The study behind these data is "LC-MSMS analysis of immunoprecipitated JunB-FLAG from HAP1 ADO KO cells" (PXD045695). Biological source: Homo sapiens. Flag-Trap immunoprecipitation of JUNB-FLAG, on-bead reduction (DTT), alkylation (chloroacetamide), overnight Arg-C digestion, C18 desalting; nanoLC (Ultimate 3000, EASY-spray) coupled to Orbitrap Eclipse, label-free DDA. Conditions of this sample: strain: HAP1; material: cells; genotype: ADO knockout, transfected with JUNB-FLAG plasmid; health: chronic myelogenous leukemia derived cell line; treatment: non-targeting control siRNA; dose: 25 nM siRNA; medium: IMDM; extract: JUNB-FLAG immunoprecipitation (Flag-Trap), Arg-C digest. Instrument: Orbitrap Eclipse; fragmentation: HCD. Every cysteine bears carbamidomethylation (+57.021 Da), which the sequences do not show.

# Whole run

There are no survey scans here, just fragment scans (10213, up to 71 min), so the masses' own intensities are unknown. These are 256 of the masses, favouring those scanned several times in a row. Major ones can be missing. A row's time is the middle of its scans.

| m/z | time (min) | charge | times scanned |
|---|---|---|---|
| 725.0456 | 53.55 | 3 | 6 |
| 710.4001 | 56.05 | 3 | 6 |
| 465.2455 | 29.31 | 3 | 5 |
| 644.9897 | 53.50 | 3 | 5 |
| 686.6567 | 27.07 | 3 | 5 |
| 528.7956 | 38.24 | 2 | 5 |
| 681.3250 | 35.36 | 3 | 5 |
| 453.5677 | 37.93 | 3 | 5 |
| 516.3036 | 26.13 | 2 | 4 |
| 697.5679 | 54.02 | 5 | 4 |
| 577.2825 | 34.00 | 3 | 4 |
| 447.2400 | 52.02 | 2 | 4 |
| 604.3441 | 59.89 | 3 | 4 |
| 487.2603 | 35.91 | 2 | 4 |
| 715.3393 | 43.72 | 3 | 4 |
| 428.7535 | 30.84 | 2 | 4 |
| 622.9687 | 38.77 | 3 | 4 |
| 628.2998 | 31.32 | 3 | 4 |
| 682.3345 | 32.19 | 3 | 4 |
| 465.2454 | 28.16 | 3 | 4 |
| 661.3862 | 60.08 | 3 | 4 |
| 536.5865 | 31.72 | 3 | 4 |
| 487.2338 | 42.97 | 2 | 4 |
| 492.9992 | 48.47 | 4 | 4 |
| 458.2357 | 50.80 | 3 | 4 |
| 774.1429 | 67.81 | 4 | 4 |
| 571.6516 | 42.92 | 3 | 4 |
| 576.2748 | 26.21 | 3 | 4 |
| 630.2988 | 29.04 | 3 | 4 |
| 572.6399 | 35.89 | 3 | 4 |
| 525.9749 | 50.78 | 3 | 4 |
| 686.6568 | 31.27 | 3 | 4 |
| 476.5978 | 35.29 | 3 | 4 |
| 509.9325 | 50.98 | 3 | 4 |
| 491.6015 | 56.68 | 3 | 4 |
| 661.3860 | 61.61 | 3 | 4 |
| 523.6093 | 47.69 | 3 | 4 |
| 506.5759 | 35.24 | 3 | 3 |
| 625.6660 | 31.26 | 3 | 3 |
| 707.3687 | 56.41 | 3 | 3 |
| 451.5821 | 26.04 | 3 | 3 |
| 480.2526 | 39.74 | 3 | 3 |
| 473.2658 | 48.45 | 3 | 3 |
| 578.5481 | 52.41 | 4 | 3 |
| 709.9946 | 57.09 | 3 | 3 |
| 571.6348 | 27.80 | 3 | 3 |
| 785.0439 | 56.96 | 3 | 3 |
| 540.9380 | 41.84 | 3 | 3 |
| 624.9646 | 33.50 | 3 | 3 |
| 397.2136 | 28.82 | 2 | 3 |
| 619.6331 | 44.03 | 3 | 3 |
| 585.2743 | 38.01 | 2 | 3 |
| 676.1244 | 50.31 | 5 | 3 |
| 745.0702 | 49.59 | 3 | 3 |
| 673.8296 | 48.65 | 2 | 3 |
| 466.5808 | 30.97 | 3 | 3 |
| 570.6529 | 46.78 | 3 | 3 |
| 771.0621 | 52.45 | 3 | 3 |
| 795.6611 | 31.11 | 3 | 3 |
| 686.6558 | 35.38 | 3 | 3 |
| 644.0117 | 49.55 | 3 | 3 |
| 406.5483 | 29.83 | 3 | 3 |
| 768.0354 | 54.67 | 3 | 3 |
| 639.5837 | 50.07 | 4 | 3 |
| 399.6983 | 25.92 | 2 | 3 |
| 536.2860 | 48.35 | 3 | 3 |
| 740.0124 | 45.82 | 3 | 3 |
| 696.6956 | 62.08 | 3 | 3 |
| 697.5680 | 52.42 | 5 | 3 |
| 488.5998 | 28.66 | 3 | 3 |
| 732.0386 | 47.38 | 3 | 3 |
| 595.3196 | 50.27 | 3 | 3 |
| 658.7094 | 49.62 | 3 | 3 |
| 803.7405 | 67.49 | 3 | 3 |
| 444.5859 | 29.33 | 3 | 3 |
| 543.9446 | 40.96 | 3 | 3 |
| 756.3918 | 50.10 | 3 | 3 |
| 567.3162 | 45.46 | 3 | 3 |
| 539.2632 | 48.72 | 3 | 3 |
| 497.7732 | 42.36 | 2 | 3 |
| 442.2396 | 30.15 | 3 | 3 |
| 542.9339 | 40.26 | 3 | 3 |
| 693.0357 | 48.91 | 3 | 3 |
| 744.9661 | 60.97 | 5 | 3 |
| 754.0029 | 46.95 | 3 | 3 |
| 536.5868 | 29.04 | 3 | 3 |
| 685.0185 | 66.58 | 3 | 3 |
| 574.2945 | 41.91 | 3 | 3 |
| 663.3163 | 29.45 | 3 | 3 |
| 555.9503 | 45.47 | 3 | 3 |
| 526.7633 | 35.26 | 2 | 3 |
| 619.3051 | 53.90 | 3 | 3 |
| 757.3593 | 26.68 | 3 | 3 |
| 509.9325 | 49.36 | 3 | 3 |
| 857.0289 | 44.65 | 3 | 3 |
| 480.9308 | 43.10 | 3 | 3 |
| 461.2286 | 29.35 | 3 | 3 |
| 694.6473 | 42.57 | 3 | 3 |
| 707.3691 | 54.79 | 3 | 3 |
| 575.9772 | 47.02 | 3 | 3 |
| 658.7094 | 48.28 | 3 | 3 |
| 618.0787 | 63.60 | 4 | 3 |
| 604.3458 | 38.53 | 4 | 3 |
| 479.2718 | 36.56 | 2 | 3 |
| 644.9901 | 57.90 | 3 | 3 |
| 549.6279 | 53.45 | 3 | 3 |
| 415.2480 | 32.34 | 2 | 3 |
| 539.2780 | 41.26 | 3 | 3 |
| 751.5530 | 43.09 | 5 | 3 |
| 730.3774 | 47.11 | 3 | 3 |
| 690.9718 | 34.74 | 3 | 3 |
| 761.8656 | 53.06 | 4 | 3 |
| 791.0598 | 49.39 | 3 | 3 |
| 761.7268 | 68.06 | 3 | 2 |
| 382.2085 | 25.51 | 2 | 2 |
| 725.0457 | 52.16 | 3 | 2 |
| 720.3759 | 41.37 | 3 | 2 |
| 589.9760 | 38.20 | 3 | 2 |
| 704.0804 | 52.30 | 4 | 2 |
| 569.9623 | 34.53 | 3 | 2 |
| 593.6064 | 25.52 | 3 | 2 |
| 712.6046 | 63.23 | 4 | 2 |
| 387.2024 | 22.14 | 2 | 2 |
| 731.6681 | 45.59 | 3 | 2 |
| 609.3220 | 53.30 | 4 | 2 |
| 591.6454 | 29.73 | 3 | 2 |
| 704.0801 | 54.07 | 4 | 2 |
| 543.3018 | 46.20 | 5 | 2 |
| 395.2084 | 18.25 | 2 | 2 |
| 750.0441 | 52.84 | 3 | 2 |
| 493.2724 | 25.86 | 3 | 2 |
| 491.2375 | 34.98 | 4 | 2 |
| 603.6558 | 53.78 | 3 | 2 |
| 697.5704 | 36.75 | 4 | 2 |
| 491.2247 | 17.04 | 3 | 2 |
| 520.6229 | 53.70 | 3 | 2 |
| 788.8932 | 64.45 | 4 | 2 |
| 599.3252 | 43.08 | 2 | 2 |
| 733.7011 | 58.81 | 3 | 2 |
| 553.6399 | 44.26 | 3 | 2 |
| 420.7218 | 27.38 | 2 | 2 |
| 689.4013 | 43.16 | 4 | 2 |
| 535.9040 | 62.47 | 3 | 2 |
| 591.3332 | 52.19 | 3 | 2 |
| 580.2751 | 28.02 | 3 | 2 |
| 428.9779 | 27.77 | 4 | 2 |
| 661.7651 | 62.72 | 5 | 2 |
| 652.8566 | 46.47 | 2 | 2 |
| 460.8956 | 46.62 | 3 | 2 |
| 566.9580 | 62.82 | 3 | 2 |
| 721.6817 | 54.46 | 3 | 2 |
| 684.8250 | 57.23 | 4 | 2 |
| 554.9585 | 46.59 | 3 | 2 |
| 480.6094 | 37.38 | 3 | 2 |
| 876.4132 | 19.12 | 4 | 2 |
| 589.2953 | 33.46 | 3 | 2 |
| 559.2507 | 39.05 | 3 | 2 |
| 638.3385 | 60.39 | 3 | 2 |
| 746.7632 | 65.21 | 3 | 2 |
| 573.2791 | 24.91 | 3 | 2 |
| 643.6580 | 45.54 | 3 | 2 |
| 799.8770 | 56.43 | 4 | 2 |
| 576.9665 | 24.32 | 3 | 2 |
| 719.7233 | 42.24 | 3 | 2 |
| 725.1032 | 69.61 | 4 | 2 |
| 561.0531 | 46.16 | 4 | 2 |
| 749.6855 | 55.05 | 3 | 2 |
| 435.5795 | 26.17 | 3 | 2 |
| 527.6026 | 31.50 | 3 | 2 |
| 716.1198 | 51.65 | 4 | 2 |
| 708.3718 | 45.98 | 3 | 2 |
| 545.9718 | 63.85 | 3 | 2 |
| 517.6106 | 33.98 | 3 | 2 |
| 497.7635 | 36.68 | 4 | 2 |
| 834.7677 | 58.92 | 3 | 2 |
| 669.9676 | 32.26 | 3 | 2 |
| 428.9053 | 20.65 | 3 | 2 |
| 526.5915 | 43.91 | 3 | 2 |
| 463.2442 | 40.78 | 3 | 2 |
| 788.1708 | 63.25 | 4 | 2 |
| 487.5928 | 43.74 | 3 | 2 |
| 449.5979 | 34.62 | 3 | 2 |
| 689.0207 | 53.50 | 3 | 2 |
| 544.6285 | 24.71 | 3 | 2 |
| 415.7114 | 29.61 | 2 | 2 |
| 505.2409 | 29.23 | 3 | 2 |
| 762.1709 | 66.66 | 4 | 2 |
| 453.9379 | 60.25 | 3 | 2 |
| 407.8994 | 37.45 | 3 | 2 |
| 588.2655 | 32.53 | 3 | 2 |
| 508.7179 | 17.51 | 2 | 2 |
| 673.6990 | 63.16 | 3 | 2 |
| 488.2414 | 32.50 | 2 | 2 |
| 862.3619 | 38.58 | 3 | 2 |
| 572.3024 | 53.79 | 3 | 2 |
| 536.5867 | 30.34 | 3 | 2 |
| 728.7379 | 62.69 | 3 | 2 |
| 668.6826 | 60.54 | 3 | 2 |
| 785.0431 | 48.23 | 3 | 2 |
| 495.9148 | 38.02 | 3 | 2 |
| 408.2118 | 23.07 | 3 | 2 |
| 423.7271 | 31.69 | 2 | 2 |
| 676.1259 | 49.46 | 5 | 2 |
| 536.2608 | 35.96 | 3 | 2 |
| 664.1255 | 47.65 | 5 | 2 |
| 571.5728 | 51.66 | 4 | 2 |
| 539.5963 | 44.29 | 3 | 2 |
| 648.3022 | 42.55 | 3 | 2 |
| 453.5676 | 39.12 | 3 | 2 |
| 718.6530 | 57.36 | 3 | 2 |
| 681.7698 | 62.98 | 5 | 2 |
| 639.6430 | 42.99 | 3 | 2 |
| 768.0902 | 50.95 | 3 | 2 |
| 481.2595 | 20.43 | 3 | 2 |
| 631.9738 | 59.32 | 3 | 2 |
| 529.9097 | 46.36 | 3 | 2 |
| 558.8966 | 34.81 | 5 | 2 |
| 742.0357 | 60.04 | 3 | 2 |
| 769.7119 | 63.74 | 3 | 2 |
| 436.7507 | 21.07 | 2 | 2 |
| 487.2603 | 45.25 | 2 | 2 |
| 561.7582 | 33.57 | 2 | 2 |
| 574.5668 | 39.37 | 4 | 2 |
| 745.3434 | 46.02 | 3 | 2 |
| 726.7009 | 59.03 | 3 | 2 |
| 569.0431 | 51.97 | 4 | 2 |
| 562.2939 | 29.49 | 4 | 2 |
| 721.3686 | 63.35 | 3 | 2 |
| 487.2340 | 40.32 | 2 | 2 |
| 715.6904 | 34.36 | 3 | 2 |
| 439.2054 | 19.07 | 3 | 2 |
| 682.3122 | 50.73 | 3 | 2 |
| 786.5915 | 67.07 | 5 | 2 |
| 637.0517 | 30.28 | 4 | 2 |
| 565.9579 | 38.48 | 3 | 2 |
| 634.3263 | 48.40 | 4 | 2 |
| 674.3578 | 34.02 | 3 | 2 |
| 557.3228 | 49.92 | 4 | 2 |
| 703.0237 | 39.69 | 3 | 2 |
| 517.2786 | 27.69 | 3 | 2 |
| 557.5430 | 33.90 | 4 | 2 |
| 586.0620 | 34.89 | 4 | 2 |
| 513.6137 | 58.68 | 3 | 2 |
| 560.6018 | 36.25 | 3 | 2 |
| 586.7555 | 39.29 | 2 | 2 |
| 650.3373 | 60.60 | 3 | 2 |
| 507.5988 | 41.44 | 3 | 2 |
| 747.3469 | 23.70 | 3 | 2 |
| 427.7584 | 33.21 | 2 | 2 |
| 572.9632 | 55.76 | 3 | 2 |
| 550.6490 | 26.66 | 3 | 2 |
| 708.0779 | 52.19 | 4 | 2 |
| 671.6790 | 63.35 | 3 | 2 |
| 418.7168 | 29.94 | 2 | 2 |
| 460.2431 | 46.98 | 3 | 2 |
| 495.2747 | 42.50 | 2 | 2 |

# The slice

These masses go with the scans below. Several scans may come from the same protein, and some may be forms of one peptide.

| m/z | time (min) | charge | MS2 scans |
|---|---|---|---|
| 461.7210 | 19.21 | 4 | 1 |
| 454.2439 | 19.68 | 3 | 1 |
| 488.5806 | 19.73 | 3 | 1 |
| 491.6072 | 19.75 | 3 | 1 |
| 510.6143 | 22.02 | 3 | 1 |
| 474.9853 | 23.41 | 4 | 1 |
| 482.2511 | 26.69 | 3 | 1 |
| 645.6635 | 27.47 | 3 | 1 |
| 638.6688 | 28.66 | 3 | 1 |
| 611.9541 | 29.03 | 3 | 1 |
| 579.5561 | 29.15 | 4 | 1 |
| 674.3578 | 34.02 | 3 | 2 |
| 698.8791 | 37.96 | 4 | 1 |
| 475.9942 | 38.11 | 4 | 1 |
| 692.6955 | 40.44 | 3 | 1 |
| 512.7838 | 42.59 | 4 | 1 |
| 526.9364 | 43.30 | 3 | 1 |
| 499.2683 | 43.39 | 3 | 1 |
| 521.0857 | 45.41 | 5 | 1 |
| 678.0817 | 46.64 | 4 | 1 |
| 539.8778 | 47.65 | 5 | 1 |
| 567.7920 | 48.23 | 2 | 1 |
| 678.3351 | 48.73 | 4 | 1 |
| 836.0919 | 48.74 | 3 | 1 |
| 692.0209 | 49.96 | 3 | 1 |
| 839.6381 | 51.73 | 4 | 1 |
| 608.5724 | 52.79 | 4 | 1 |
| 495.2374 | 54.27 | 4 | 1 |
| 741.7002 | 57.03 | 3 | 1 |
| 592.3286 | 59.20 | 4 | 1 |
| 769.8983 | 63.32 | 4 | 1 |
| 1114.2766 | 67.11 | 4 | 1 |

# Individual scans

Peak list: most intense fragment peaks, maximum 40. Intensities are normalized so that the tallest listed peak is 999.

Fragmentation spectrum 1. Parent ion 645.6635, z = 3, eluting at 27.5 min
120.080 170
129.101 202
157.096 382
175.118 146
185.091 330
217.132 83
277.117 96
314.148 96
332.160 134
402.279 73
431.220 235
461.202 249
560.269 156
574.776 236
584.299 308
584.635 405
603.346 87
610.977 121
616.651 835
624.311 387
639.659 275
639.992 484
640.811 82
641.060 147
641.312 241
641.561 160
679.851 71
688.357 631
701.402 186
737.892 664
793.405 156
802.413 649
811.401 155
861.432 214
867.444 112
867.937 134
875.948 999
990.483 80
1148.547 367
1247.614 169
Putative peptide: SPFEVKVGTECGNQKVR
Match probability: 99%
Labelled peaks: y1 +R 175.118; y3 +KV 402.279; y6 +GNQ 701.402; y7 +C 861.432; y7^2 431.220; y8 +E 990.483; y10 +GT 1148.547; y10^2 574.776; y11 +V 1247.614; y11^2 624.311; y13^2 +VK 737.892; y14^2 +E 802.413; y15^2 +F 875.948; y15^3 584.299; y16^3 +P 616.651; b2 +SP 185.091; b3 +F 332.160; b4 +E 461.202; b5 +V 560.269; y12-17^2 679.851; y14-18^2 793.405; b3-18 314.148; a2 157.096; p-18^3 639.659; p-17^3 639.992; int. FE 277.117; imm F 120.080; y15^3+i 584.635

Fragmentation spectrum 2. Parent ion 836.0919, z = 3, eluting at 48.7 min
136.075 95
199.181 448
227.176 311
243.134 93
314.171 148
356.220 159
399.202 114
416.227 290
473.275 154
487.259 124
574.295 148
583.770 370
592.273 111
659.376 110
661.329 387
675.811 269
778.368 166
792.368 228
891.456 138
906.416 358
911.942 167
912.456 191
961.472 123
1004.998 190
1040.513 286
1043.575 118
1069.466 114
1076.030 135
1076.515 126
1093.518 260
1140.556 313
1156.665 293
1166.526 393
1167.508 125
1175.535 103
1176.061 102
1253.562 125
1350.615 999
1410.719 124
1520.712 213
Putative peptide: LLEAASVSSKGLPSPYNMSSAPGSR
Match probability: 99%
Labelled peaks: y4 416.227; y5 +A 487.259; y6 +S 574.295; y7 +S 661.329; y8 +M 792.368; y9 +N 906.416; y10 +Y 1069.466; y11 +P 1166.526; y11^2 583.770; y12 +S 1253.562; y13 +P 1350.615; y13^2 675.811; y15 +GL 1520.712; y18^2 +SSK 911.942; y19^2 +V 961.472; y20^2 +S 1004.998; y21^2 +A 1040.513; y22^2 +A 1076.030; y23^2 +E 1140.556; b2 +LL 227.176; b3 +E 356.220; b11 1043.575; b12 +L 1156.665; y4-17 399.202; a2 199.181; int. LE 243.134; int. LEA 314.171; imm Y 136.075

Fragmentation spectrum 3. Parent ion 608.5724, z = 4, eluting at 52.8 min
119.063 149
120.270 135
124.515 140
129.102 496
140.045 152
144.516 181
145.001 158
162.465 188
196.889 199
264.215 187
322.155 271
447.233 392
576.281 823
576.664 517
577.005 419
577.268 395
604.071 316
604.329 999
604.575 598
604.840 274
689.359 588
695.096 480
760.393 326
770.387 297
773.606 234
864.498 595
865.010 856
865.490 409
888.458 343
Putative peptide: ENLRQEIEKFQKQALEASNR
Match probability: 90%
Labelled peaks: y4 447.233; y5 +E 576.281; y6 +L 689.359; y7 +A 760.393; y8 +Q 888.458; b6 770.387; p-18^4 604.071; p-17^4 604.329; p-17^4+i 604.575

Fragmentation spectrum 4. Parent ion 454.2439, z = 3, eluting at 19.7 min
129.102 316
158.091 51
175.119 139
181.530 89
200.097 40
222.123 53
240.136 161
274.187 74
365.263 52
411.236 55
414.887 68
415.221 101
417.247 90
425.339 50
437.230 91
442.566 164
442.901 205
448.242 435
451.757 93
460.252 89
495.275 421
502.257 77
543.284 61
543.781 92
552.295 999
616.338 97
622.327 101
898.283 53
Putative peptide: EKNSLRSEIER
Match probability: 99%
Labelled peaks: y1 +R 175.119; y3 +IE 417.247; y7^2 451.757; y8^2 +S 495.275; y9^2 +N 552.295; y10^2 +K 616.338; y1-17 158.091; y9-18^2 543.284; y9-17^2 543.781; b2-18 240.136; p-18^3 448.242

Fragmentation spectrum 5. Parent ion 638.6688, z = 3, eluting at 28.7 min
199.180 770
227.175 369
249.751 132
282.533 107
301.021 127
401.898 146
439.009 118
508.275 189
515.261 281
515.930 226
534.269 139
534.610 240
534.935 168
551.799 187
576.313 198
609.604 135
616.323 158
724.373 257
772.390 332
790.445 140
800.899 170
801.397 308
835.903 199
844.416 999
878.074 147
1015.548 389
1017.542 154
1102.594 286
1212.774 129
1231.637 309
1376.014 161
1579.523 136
Putative peptide: LLSGPSQESPQTLGKESR
Match probability: 90%
Labelled peaks: y5 576.313; y7 +TL 790.445; y9 +PQ 1015.548; y9^2 508.275; y10 +S 1102.594; y10^2 551.799; y11 +E 1231.637; y11^2 616.323; y14^2 +PSQ 772.390; y15^2 +G 800.899; y15^3 534.269; y16^2 +S 844.416; b2 +LL 227.175; y16-17^2 835.903; a2 199.180; y15^2+i 801.397

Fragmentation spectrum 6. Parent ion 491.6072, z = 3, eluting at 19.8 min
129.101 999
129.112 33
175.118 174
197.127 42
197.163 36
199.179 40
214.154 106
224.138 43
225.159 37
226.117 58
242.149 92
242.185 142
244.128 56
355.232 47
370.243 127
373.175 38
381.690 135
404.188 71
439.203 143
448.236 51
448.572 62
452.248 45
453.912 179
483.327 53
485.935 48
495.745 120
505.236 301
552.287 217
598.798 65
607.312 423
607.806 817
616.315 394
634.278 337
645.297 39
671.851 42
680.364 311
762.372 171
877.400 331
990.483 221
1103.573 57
Putative peptide: LKQLIDKETNDR
Match probability: 99%
Labelled peaks: y1 +R 175.118; y3 +ND 404.188; y4 +T 505.236; y5 +E 634.278; y6 +K 762.372; y6^2 381.690; y7 +D 877.400; y7^2 439.203; y8 +I 990.483; y8^2 495.745; y9 +L 1103.573; y9^2 552.287; y10^2 +Q 616.315; y11^2 +K 680.364; y11^3 453.912; b2 +LK 242.185; b3 +Q 370.243; b4 +L 483.327; y6-17^2 373.175; y10-18^2 607.312; y10-17^2 607.806; y11-17^2 671.851; b2-17 225.159; p-17^3 485.935; int. QL-28 214.154; int. QL 242.149; int. DK 244.128; int. QLI 355.232; imm R 129.112

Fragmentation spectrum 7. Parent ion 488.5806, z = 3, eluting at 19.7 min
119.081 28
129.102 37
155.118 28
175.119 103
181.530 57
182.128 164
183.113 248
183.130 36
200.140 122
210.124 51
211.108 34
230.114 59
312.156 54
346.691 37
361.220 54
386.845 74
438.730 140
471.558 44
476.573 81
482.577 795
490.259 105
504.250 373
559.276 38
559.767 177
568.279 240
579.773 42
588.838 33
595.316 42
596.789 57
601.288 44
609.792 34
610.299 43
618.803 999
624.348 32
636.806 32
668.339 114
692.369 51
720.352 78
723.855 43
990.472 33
Putative peptide: QVTQMRTEESVR
Match probability: 99%
Labelled peaks: y1 +R 175.119; y3 +SV 361.220; y4 +E 490.259; y6 +TE 720.352; y7^2 +R 438.730; y8^2 +M 504.250; y9^2 +Q 568.279; y10^2 +T 618.803; y11^2 +V 668.339; y5-18 601.288; y8-17 990.472; y9-18^2 559.276; y9-17^2 559.767; y10-18^2 609.792; b2-18 210.124; b2-17 211.108; b3-17 312.156; a2 200.140; p-18^3 482.577; int. TQ 230.114; y10-18^2+i 610.299

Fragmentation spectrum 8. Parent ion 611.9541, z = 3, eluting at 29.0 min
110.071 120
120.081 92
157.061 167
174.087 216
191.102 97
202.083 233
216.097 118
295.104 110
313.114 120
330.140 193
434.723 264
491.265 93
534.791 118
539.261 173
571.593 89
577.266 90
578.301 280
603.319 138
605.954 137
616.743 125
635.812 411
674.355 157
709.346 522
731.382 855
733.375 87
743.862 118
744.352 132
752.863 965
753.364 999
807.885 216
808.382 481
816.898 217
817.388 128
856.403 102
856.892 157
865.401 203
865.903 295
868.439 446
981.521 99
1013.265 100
Putative peptide: NSQSFDSSLHGAGNGISR
Match probability: 99%
Labelled peaks: y6 603.319; y7 +A 674.355; y8 +G 731.382; y9 +H 868.439; y9^2 434.723; y10 +L 981.521; y10^2 491.265; y12^2 +SS 578.301; y13^2 +D 635.812; y14^2 +F 709.346; y15^2 +S 752.863; y16^2 +Q 816.898; b2 +NS 202.083; b3 +Q 330.140; y15-18^2 743.862; y15-17^2 744.352; y16-18^2 807.885; y16-17^2 808.382; b3-17 313.114; a2 174.087; p-18^3 605.954; int. SQ 216.097; imm H 110.071; imm F 120.081; y15^2+i 753.364

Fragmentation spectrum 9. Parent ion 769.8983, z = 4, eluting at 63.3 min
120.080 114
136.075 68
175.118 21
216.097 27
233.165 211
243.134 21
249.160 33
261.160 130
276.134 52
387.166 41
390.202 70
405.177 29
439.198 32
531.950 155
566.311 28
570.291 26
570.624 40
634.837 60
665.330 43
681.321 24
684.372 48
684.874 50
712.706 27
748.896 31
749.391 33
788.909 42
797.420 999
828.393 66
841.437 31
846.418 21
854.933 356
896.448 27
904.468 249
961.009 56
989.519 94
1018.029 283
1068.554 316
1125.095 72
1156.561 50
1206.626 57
Putative peptide: FLEFQYLTGGLVDPEVHGRISTEEAIR
Match probability: 99%
Labelled peaks: y1 +R 175.118; y10^2 566.311; y11^2 +H 634.837; y12^2 +V 684.372; y13^2 +E 748.896; y14^2 +P 797.420; y14^3 531.950; y15^2 +D 854.933; y15^3 570.291; y16^2 +V 904.468; y17^2 +L 961.009; y18^2 +G 989.519; y19^2 +G 1018.029; y20^2 +T 1068.554; y20^3 712.706; y21^2 +L 1125.095; y22^2 +Y 1206.626; b2 +FL 261.160; b3 +E 390.202; b5 +FQ 665.330; b6 +Y 828.393; b10 1156.561; y14-17^2 788.909; y15-17^2 846.418; a2 233.165; int. TGG 216.097; int. LE 243.134; int. FQ 276.134; int. EFQ-18 387.166; int. EFQ 405.177; int. FQY 439.198; imm F 120.080; imm Y 136.075; y15^3+i 570.624; y12^2+i 684.874; y13^2+i 749.391

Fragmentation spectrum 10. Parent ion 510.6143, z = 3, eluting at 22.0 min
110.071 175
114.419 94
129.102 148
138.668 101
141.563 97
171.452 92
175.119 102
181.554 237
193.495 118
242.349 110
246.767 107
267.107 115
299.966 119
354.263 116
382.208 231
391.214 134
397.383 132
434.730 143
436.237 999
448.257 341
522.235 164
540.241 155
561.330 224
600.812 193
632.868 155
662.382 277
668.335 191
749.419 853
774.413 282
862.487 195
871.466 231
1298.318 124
Putative peptide: HESVSKISTISSVR
Match probability: 99%
Labelled peaks: y1 +R 175.119; y4 +SSV 448.257; y5 +I 561.330; y6 +T 662.382; y7 +S 749.419; y8 +I 862.487; b2 +HE 267.107; b5 +SVS 540.241; b6 +K 668.335; b7^2 +I 391.214; b8^2 +S 434.730; b5-18 522.235; b7-18^2 382.208; imm H 110.071

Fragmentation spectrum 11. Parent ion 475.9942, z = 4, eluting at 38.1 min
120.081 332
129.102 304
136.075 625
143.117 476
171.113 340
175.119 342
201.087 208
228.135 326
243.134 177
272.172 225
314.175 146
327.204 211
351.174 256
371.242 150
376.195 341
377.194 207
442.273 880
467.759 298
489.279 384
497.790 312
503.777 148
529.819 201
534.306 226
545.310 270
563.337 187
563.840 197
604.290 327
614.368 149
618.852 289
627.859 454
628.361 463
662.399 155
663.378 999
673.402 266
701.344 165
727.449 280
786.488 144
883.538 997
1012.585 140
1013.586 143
Putative peptide: INVYYNEATGNKYVPR
Match probability: 99%
Labelled peaks: y1 +R 175.119; y2 +P 272.172; y3 +V 371.242; y4 +Y 534.306; y5 +K 662.399; y8^2 +TGN 467.759; b2 +IN 228.135; b3 +V 327.204; imm Y 136.075
Another precursor seems to contribute: VAELEPLKEQLR [z=3] - b2 171.113; y4 545.310; y5 673.402; y6 786.488; y7 883.538; y8 1012.585

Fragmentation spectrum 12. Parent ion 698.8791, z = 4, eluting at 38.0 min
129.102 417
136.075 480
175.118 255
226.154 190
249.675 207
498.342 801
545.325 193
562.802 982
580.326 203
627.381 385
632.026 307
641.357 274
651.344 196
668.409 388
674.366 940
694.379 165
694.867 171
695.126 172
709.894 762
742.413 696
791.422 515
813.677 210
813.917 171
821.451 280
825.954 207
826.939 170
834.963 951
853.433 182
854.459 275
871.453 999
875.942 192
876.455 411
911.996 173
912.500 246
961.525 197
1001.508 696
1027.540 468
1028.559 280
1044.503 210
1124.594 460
Putative peptide: RIFQEPTEPKTKAAAPGVEDEPLLR
Match probability: 90%
Labelled peaks: y1 +R 175.118; y4 +PLL 498.342; y4^2 249.675; y5 +E 627.381; y6 +D 742.413; y7 +E 871.453; y9 +GV 1027.540; y10 +P 1124.594; y10^2 562.802; b4 545.325; b5 +E 674.366; b8 +PTE 1001.508; b15^2 834.963; b17^2 +PG 911.996; b18^2 +V 961.525; b18^3 641.357; y7-18 853.433; b7-18 854.459; b15-18^2 825.954; p-18^4 694.379; int. PK 226.154; b17^2+i 912.500

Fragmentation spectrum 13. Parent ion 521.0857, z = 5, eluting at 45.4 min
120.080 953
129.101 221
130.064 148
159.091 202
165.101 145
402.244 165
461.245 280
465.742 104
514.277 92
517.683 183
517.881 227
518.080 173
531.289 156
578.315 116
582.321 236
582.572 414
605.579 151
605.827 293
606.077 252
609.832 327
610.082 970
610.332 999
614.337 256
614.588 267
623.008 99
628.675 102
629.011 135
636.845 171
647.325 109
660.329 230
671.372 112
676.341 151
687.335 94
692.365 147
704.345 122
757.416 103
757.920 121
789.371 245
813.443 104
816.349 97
Putative peptide: FQNSLKELQLQKQKVEEELNR
Match probability: 90%
Labelled peaks: y3 +LNR 402.244; y4 +E 531.289; y5 +E 660.329; y6 +E 789.371; y10^2 636.845; y12^2 +LQ 757.416; y15^3 +ELQ 628.675; y16^3 +K 671.372; y11-17^2 692.365; p-17^5 517.683; imm F 120.080; p-17^5+i 517.881; p-17^5+2i 518.080; y15^3+i 629.011; y12^2+i 757.920

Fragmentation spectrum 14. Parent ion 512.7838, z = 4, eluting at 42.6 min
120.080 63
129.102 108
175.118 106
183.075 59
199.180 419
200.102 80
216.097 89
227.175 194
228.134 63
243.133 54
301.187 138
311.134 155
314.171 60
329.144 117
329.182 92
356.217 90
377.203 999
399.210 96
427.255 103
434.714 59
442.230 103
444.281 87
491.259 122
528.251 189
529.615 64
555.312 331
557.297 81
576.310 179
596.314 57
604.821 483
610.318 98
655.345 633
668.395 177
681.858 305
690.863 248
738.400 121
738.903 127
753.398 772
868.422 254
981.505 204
Putative peptide: LLEAQIATGGIIDPKESHR
Match probability: 99%
Labelled peaks: y1 +R 175.118; y3 +SH 399.210; y4 +E 528.251; y6 +PK 753.398; y6^2 377.203; y7 +D 868.422; y7^2 434.714; y8 +I 981.505; y8^2 491.259; y10^2 +GI 576.310; y11^2 +G 604.821; y12^2 +T 655.345; y13^2 +A 690.863; b2 +LL 227.175; b3 +E 356.217; b4 +A 427.255; b5 +Q 555.312; b6 +I 668.395; y13-18^2 681.858; y14-18^2 738.400; a2 199.180; int. AQ 200.102; int. TGG 216.097; int. GGI 228.134; int. LE 243.133; int. EAQ-18 311.134; int. LEA 314.171; int. EAQ 329.144; int. TGGI 329.182; int. LEAQ 442.230; y14-18^2+i 738.903

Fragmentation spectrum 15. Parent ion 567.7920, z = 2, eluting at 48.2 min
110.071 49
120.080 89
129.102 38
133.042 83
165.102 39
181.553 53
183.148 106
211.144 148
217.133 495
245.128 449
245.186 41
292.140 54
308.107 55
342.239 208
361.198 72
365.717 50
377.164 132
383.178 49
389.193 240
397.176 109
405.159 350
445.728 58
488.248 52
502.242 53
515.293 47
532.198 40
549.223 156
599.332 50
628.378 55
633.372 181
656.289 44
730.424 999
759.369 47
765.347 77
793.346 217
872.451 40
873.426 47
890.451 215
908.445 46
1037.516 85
Putative peptide: PFCPPGHPLL
Match probability: 90%
Labelled peaks: y2 +LL 245.186; y3 +P 342.239; y6 +PGH 633.372; y7 +P 730.424; y7^2 365.717; y8 +C 890.451; y8^2 445.728; y9 +F 1037.516; b2 +PF 245.128; b3 +C 405.159; b6 +PPG 656.289; b7 +H 793.346; b7^2 397.176; b9^2 +PL 502.242; a2 217.133; a3 377.164; a7 765.347; int. PL-28 183.148; int. PL 211.144; int. PGH 292.140; int. FC 308.107; int. PPGH 389.193; int. PPGHPL 599.332; imm H 110.071; imm F 120.080; imm C(cam) 133.042

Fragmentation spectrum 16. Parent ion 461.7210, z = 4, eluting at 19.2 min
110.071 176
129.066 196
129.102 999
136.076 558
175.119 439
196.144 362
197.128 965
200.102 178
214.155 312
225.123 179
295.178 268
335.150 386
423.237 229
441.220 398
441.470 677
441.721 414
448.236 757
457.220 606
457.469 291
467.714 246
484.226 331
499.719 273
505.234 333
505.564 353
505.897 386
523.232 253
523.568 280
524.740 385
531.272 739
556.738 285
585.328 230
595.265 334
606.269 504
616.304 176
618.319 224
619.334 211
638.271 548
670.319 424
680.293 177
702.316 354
Putative peptide: QLAQKYNCDKM[+15.9949]ICR
Match probability: 99%
Labelled peaks: y1 +R 175.119; y2 +C 335.150; y3 +I 448.236; y4 +M[+15.9949] 595.265; y7^2 +CDK 499.719; y8^2 +N 556.738; y9^2 +Y 638.271; y10^2 +K 702.316; y4-64 531.272; y7-64^2 467.714; y8-64^2 524.740; y9-64^2 606.269; y10-64^2 670.319; b2-17 225.123; b3-18 295.178; b4-18 423.237; b10-18^2 616.304; a2 214.155; p-18^4 457.220; p-17^4 457.469; imm Y 136.076

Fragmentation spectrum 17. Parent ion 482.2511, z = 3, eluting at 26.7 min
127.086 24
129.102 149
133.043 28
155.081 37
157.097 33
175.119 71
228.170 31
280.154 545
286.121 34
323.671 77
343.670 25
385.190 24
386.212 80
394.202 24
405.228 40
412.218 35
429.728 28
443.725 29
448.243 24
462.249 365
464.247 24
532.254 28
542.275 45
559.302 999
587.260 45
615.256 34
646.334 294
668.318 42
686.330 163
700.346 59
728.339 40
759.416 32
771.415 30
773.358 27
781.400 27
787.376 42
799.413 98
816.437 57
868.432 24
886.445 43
Putative peptide: VKCSGPGLSPGMVR
Match probability: 98%
Labelled peaks: y1 +R 175.119; y3 +MV 405.228; y4 +G 462.249; y5 +P 559.302; y5^2 280.154; y6 +S 646.334; y6^2 323.671; y7 +L 759.416; y8 +G 816.437; b2 +VK 228.170; b5 +CSG 532.254; b7 +PG 686.330; b7^2 343.670; b8 +L 799.413; b9 +S 886.445; b9^2 443.725; y5-17 542.275; y9-18^2 448.243; b7-18 668.318; b8-18 781.400; b9-18 868.432; a8 771.415; int. GP-28 127.086; int. GP 155.081; int. PGM 286.121; int. PGMV 385.190; imm C(cam) 133.043

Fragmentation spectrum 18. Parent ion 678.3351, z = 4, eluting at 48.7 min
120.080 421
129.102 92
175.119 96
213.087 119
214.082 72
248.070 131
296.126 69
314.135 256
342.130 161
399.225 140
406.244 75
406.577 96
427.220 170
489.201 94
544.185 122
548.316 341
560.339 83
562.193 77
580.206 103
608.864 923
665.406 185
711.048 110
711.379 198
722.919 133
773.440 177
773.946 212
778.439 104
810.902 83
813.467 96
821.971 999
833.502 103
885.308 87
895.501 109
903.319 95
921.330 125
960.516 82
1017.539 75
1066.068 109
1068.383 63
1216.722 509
Putative peptide: SCGSSTPDEFPTDIPGTKGNFKLVR
Match probability: 99%
Labelled peaks: y1 +R 175.119; y7 833.502; y10^2 +GTK 560.339; y11 +P 1216.722; y11^2 608.864; y11^3 406.244; y12^2 +I 665.406; y13^2 +D 722.919; y14^2 +T 773.440; y15^2 +P 821.971; y15^3 548.316; y16^2 +F 895.501; y18^2 +DE 1017.539; y19^2 +P 1066.068; y19^3 711.048; b2 +SC 248.070; b6 580.206; b9 +PDE 921.330; b6-18 562.193; b9-18 903.319; int. PD 213.087; int. TPD-18 296.126; int. TPD 314.135; int. PDE 342.130; int. PTDI 427.220; int. PDEF 489.201; imm F 120.080; y11^3+i 406.577; y19^3+i 711.379; y14^2+i 773.946

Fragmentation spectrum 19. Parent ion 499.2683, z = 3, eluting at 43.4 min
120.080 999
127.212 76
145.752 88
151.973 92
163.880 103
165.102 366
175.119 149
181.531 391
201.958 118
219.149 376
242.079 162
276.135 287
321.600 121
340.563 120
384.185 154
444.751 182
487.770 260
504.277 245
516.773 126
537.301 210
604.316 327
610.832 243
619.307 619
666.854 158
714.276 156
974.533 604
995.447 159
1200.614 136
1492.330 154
Putative peptide: FQFVSGADEKVLR
Match probability: 90%
Labelled peaks: y1 +R 175.119; y9 974.533; y9^2 487.770; y10^2 +V 537.301; y11^2 +F 610.832; b2 +FQ 276.135; imm F 120.080

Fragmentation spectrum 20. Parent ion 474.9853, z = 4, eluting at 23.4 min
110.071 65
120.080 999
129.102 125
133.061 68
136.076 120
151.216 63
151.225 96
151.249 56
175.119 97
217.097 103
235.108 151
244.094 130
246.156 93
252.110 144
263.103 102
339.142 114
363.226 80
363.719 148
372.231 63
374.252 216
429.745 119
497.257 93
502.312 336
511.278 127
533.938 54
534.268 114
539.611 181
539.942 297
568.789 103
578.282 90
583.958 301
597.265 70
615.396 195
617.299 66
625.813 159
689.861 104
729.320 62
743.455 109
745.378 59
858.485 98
Putative peptide: FDQQKNDYDQLQKAR
Match probability: 99%
Labelled peaks: y1 +R 175.119; y2 +A 246.156; y3 +K 374.252; y4 +Q 502.312; y5 +L 615.396; y6 +Q 743.455; y6^2 372.231; y7 +D 858.485; y7^2 429.745; y8^2 +Y 511.278; y9^2 +D 568.789; y10^2 +N 625.813; y11^2 +K 689.861; y14^3 +DQQ 583.958; b2 +FD 263.103; y6-17^2 363.719; y10-17^2 617.299; y12-17^2 745.378; a2 235.108; int. DQ 244.094; imm F 120.080; imm Y 136.076

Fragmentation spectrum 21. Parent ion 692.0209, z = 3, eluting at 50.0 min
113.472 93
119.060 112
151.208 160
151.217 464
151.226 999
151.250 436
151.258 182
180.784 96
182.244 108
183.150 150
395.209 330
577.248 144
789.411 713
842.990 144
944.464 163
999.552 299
Putative peptide: KSVDAIGGESMPIPTIDTSR
Match probability: 60%
Labelled peaks: y7 789.411; y7^2 395.209; y9 +PI 999.552; b10 944.464

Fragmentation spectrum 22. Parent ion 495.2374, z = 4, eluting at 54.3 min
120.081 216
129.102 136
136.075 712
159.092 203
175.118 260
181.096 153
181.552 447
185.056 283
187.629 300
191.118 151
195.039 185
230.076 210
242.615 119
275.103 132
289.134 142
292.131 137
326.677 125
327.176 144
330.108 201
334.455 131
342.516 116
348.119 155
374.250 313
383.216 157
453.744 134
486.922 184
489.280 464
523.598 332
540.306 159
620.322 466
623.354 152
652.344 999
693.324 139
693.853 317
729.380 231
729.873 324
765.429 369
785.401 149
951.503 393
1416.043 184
Putative peptide: DNYQAFCKWLYDAKR
Match probability: 99%
Labelled peaks: y1 +R 175.118; y3 +AK 374.250; y3^2 187.629; y4 +D 489.280; y5 +Y 652.344; y5^2 326.677; y6 +L 765.429; y6^2 383.216; y7 +W 951.503; y8^2 +K 540.306; y9^2 +C 620.322; y10^2 +F 693.853; y11^2 +A 729.380; b2 +DN 230.076; int. CK 289.134; int. YQ 292.131; imm F 120.081; imm Y 136.075; imm W 159.092

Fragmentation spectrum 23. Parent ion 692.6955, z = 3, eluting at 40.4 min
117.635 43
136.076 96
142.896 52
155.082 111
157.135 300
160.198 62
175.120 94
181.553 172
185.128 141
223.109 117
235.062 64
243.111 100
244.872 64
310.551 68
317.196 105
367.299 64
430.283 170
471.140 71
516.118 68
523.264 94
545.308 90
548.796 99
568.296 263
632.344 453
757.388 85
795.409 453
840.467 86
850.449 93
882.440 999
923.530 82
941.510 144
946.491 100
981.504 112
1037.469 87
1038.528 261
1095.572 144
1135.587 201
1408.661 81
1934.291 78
Putative peptide: AINQKLGDTPGVSYSDIAAR
Match probability: 99%
Labelled peaks: y1 +R 175.120; y3 +AA 317.196; y4 +I 430.283; y5 +D 545.308; y6 +S 632.344; y7 +Y 795.409; y8 +S 882.440; y9 +V 981.504; y10 +G 1038.528; y11 +P 1135.587; y11^2 568.296; y14 +GDT 1408.661; y18^2 946.491; b2 +AI 185.128; b8 840.467; b9 +T 941.510; b11 +PG 1095.572; b15-18^2 757.388; a2 157.135; int. PG 155.082; int. NQ 243.111; imm Y 136.076

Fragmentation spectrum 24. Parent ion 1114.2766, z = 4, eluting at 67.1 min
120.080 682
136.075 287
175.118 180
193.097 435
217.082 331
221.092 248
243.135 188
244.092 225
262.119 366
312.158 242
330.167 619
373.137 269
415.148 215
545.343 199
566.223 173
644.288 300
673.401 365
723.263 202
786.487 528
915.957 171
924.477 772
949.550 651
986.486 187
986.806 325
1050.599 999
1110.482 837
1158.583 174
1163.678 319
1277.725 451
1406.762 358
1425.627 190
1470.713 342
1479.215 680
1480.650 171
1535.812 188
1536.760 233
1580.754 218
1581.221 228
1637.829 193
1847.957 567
Putative peptide: GYFNEELSEILSDPSDDTKGFFDPNTEENLTYLQLKER
Match probability: 90%
Labelled peaks: y1 +R 175.118; y4 +LKE 545.343; y5 +Q 673.401; y6 +L 786.487; y7 +Y 949.550; y8 +T 1050.599; y9 +L 1163.678; y10 +N 1277.725; y11 +E 1406.762; y12 +E 1535.812; y15 +PNT 1847.957; y15^2 924.477; y25^2 1479.215; y25^3 986.486; b2 +GY 221.092; y25-17^2 1470.713; b6-17 723.263; b13-17 1480.650; a2 193.097; int. SE 217.082; int. EL 243.135; int. NE 244.092; int. FN 262.119; int. ELS-18 312.158; int. ELS 330.167; int. NEE 373.137; int. DPSD 415.148; int. PSDDTK 644.288; imm F 120.080; imm Y 136.075

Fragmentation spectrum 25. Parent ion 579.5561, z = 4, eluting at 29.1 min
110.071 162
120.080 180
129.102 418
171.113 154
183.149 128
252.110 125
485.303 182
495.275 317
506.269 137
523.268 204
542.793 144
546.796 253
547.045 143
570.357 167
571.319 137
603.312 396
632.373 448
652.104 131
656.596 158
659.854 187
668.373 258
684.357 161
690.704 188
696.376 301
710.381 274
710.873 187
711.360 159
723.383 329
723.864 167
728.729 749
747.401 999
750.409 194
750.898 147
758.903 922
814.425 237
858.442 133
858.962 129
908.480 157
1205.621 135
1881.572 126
Putative peptide: MPSGKVAQPTITDNKDGTVTVR
Match probability: 90%
Labelled peaks: y6 632.373; y7 +D 747.401; y9^2 +NK 495.275; y11 +TD 1205.621; y11^2 603.312; y12^2 +I 659.854; y13^2 +T 710.381; y14^2 +P 758.903; y14^3 506.269; y20^3 696.376; y21^3 +P 728.729; y15-17^2 814.425; b11-18^2 546.796; int. VA 171.113

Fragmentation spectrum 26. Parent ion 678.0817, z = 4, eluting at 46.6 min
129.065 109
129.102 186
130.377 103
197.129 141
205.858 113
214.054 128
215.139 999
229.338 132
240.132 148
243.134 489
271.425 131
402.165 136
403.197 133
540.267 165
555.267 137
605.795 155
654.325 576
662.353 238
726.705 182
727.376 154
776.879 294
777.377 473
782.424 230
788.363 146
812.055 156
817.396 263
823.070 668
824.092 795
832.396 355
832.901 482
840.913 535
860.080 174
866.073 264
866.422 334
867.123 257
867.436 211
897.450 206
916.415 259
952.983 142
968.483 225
Putative peptide: LECEKQQIQNDLNQWKTQYSR
Match probability: 99%
Labelled peaks: y5 654.325; y6 +K 782.424; y7 +W 968.483; y9^2 +NQ 605.795; y10^2 +L 662.353; y12^2 +ND 776.879; y13^2 +Q 840.913; y14^2 +I 897.450; y17^3 +KQQ 726.705; y19^3 +CE 823.070; y20^3 +E 866.073; b2 +LE 243.134; b6 788.363; b7 +Q 916.415; y8-17^2 540.267; y13-17^2 832.396; y15-17^2 952.983; a2 215.139; y12^2+i 777.377; y13-17^2+i 832.901

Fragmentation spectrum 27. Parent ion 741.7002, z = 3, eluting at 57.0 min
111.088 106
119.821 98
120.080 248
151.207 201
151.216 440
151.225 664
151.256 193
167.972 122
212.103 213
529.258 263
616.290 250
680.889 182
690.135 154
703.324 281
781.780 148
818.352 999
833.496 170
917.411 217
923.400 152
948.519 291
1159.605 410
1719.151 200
Putative peptide: IELLHNIDPNFVDSSPCPR
Match probability: 90%
Labelled peaks: y4 529.258; y5 +S 616.290; y6 +S 703.324; y7 +D 818.352; y8 +V 917.411; b7 833.496; b8 +D 948.519; b10 +PN 1159.605; int. PN 212.103; imm F 120.080

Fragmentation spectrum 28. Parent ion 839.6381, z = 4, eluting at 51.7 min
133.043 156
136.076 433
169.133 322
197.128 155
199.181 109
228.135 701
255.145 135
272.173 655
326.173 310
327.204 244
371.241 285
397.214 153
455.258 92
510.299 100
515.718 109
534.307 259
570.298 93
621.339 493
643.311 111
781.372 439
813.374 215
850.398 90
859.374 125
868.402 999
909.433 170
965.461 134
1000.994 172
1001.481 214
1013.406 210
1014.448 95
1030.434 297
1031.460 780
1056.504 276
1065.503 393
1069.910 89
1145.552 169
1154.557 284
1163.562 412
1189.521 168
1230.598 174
Putative peptide: VQVQDNEGCPVEALVKDNGNGTYSCSYVPR
Match probability: 99%
Labelled peaks: y2 +PR 272.173; y3 +V 371.241; y4 +Y 534.307; y5 +S 621.339; y6 +C 781.372; y7 +S 868.402; y8 +Y 1031.460; y10 +GT 1189.521; y15^2 859.374; y17^2 +LV 965.461; y18^2 +A 1000.994; y19^2 +E 1065.503; y21^2 +PV 1163.562; b2 +VQ 228.135; b3 +V 327.204; b4 +Q 455.258; b5 +D 570.298; b7 +NE 813.374; b9 +GC 1030.434; y2-17 255.145; y7-18 850.398; y8-17 1014.448; y19-18^2 1056.504; y21-18^2 1154.557; b9-17 1013.406; int. PV-28 169.133; int. PV 197.128; int. PVE 326.173; imm C(cam) 133.043; imm Y 136.076

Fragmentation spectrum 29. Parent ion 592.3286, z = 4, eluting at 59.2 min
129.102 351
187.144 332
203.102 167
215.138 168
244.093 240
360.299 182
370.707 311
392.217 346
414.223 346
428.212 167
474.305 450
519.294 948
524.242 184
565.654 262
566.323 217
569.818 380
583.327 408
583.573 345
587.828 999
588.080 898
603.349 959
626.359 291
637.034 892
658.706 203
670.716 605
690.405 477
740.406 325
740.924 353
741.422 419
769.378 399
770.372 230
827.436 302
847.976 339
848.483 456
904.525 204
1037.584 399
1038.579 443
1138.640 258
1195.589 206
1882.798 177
Putative peptide: QDLTTLDVTKLTPLSHEVISR
Match probability: 99%
Labelled peaks: y4 474.305; y5 +E 603.349; y6 +H 740.406; y6^2 370.707; y7 +S 827.436; y7^2 414.223; y9 +PL 1037.584; y9^2 519.294; y10 +T 1138.640; y10^2 569.818; y11^2 +L 626.359; y12^2 +K 690.405; y13^2 +T 740.924; y15^2 +DV 847.976; y15^3 565.654; y16^2 +L 904.525; y17^3 +T 637.034; y18^3 +T 670.716; b2 +QD 244.093; b7-18 769.378; b7-17 770.372; p-18^4 587.828; p-17^4 588.080; int. LT-28 187.144; int. TT 203.102; int. LT 215.138; y13^2+i 741.422; y15^2+i 848.483; y9+i 1038.579

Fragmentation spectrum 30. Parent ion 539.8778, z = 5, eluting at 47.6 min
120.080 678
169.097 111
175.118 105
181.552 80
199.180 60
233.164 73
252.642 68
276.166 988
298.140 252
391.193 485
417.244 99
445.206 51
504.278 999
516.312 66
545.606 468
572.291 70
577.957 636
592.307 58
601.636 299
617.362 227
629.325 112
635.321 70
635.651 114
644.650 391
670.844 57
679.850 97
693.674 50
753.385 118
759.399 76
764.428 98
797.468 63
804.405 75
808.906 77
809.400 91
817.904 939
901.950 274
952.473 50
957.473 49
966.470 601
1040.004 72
Putative peptide: VRVSGQGLHEGHTFEPAEFIIDTR
Match probability: 99%
Labelled peaks: y1 +R 175.118; y2 +T 276.166; y3 +D 391.193; y4 +I 504.278; y4^2 252.642; y5 +I 617.362; y6 +F 764.428; b8 797.468; b12^2 629.325; b13^2 +T 679.850; b14^2 +F 753.385; b15^2 +E 817.904; b15^3 545.606; b16^3 +P 577.957; b17^2 +A 901.950; b17^3 601.636; b18^2 +E 966.470; b18^3 644.650; b19^2 +F 1040.004; b19^3 693.674; b2-17^2 120.080; b13-18^2 670.844; b15-18^2 808.906; b18-18^2 957.473; int. PA 169.097; int. EPA 298.140; int. FEPA 445.206; b15-18^2+i 809.400

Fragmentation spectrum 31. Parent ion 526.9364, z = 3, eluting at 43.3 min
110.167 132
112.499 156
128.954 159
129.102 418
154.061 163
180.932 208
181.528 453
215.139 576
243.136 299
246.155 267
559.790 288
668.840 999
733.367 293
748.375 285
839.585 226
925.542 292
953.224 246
Putative peptide: IEFAEQINKMEAR
Match probability: 90%
Labelled peaks: y2 +AR 246.155; y6 748.375; y9^2 +EQI 559.790; y11^2 +FA 668.840; y12^2 +E 733.367; b2 +IE 243.136; a2 215.139

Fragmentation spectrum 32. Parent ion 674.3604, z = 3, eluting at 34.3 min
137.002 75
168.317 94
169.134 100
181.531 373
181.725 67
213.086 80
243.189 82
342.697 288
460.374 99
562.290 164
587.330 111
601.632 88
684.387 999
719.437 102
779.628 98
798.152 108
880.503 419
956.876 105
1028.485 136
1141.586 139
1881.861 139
Putative peptide: LPSKELPDSSSPVPANNIR
Match probability: 60%
Labelled peaks: y5 587.330; y6 +P 684.387; y6^2 342.697; y8 +PV 880.503; b11 1141.586; b11-18^2 562.290

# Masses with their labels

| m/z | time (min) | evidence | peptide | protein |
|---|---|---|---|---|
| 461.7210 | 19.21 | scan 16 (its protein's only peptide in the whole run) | QLAQKYNCDKM[+15.9949]ICR | UBA52 (rests on one peptide) |
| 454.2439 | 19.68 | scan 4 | EKNSLRSEIER | DSP |
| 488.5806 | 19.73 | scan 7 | QVTQMRTEESVR | DSP |
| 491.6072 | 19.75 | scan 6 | LKQLIDKETNDR | DSP |
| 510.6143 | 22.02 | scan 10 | HESVSKISTISSVR | DSP |
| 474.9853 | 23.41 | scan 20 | FDQQKNDYDQLQKAR | DSP |
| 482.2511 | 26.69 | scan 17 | VKCSGPGLSPGMVR | FLNA |
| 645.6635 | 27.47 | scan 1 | SPFEVKVGTECGNQKVR | FLNA |
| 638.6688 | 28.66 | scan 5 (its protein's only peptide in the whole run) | LLSGPSQESPQTLGKESR | REPIN1 (rests on one peptide) |
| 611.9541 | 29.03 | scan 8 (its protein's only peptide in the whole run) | NSQSFDSSLHGAGNGISR | SLAIN1 (rests on one peptide) |
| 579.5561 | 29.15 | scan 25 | MPSGKVAQPTITDNKDGTVTVR | FLNA |
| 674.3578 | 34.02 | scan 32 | LPSKELPDSSSPVPANNIR (uncertain) | PAPOLG, if the peptide is right |
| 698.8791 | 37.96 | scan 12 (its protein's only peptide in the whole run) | RIFQEPTEPKTKAAAPGVEDEPLLR | RRM2 (rests on one peptide) |
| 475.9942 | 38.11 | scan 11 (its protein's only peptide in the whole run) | INVYYNEATGNKYVPR | TUBB2B (rests on one peptide) |
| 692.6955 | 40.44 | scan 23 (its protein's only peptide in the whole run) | AINQKLGDTPGVSYSDIAAR | VPS16 (rests on one peptide) |
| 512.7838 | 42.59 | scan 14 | LLEAQIATGGIIDPKESHR | DSP |
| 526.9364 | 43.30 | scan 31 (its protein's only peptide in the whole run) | IEFAEQINKMEAR | PNN (rests on one peptide) |
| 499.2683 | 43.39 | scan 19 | FQFVSGADEKVLR | ELP2 |
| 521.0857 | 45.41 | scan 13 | FQNSLKELQLQKQKVEEELNR | DSP |
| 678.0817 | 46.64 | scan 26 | LECEKQQIQNDLNQWKTQYSR | DSP |
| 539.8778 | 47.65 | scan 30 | VRVSGQGLHEGHTFEPAEFIIDTR | FLNA |
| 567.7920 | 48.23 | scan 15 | PFCPPGHPLL | - |
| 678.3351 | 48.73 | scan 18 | SCGSSTPDEFPTDIPGTKGNFKLVR | EIF2S3 |
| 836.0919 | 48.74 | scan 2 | LLEAASVSSKGLPSPYNMSSAPGSR | DSP |
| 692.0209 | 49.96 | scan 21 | KSVDAIGGESMPIPTIDTSR (uncertain) | PAPOLG, if the peptide is right |
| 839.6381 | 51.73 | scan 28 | VQVQDNEGCPVEALVKDNGNGTYSCSYVPR | FLNA |
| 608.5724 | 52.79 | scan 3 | ENLRQEIEKFQKQALEASNR | DSP |
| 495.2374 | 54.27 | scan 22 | DNYQAFCKWLYDAKR | DSP |
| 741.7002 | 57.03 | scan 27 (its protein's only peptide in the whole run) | IELLHNIDPNFVDSSPCPR | ARSB (rests on one peptide) |
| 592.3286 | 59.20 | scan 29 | QDLTTLDVTKLTPLSHEVISR | EIF2S3 (or a close relative) |
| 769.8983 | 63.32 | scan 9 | FLEFQYLTGGLVDPEVHGRISTEEAIR | DSP |
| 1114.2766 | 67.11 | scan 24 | GYFNEELSEILSDPSDDTKGFFDPNTEENLTYLQLKER | DSP |

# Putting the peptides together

- Scans 1, 17, 25, 28 and 30: 5 peptides of Filamin-A (FLNA, P21333). These scans cover residues 564-580, 709-738, 1451-1464, 1810-1831 and 2050-2073 of its 2647 residues.
- Scans 2, 3, 4, 6, 7, 9, 10, 13, 14, 20, 22, 24 and 26: 13 peptides of Desmoplakin (DSP, P15924). These scans cover residues 893-907, 1132-1146, 1453-1464, 1486-1497, 1559-1579, 1778-1797, 1853-1873, 1891-1901, 2367-2385, 2395-2432, 2587-2600, 2726-2752 and 2802-2826 of its 2871 residues.
- Scans 18 and 29: 2 peptides of Eukaryotic translation initiation factor 2 subunit 3 (EIF2S3, P41091). These scans cover residues 18-38 and 104-128 of its 472 residues. 1 of the peptides could also come from a close relative.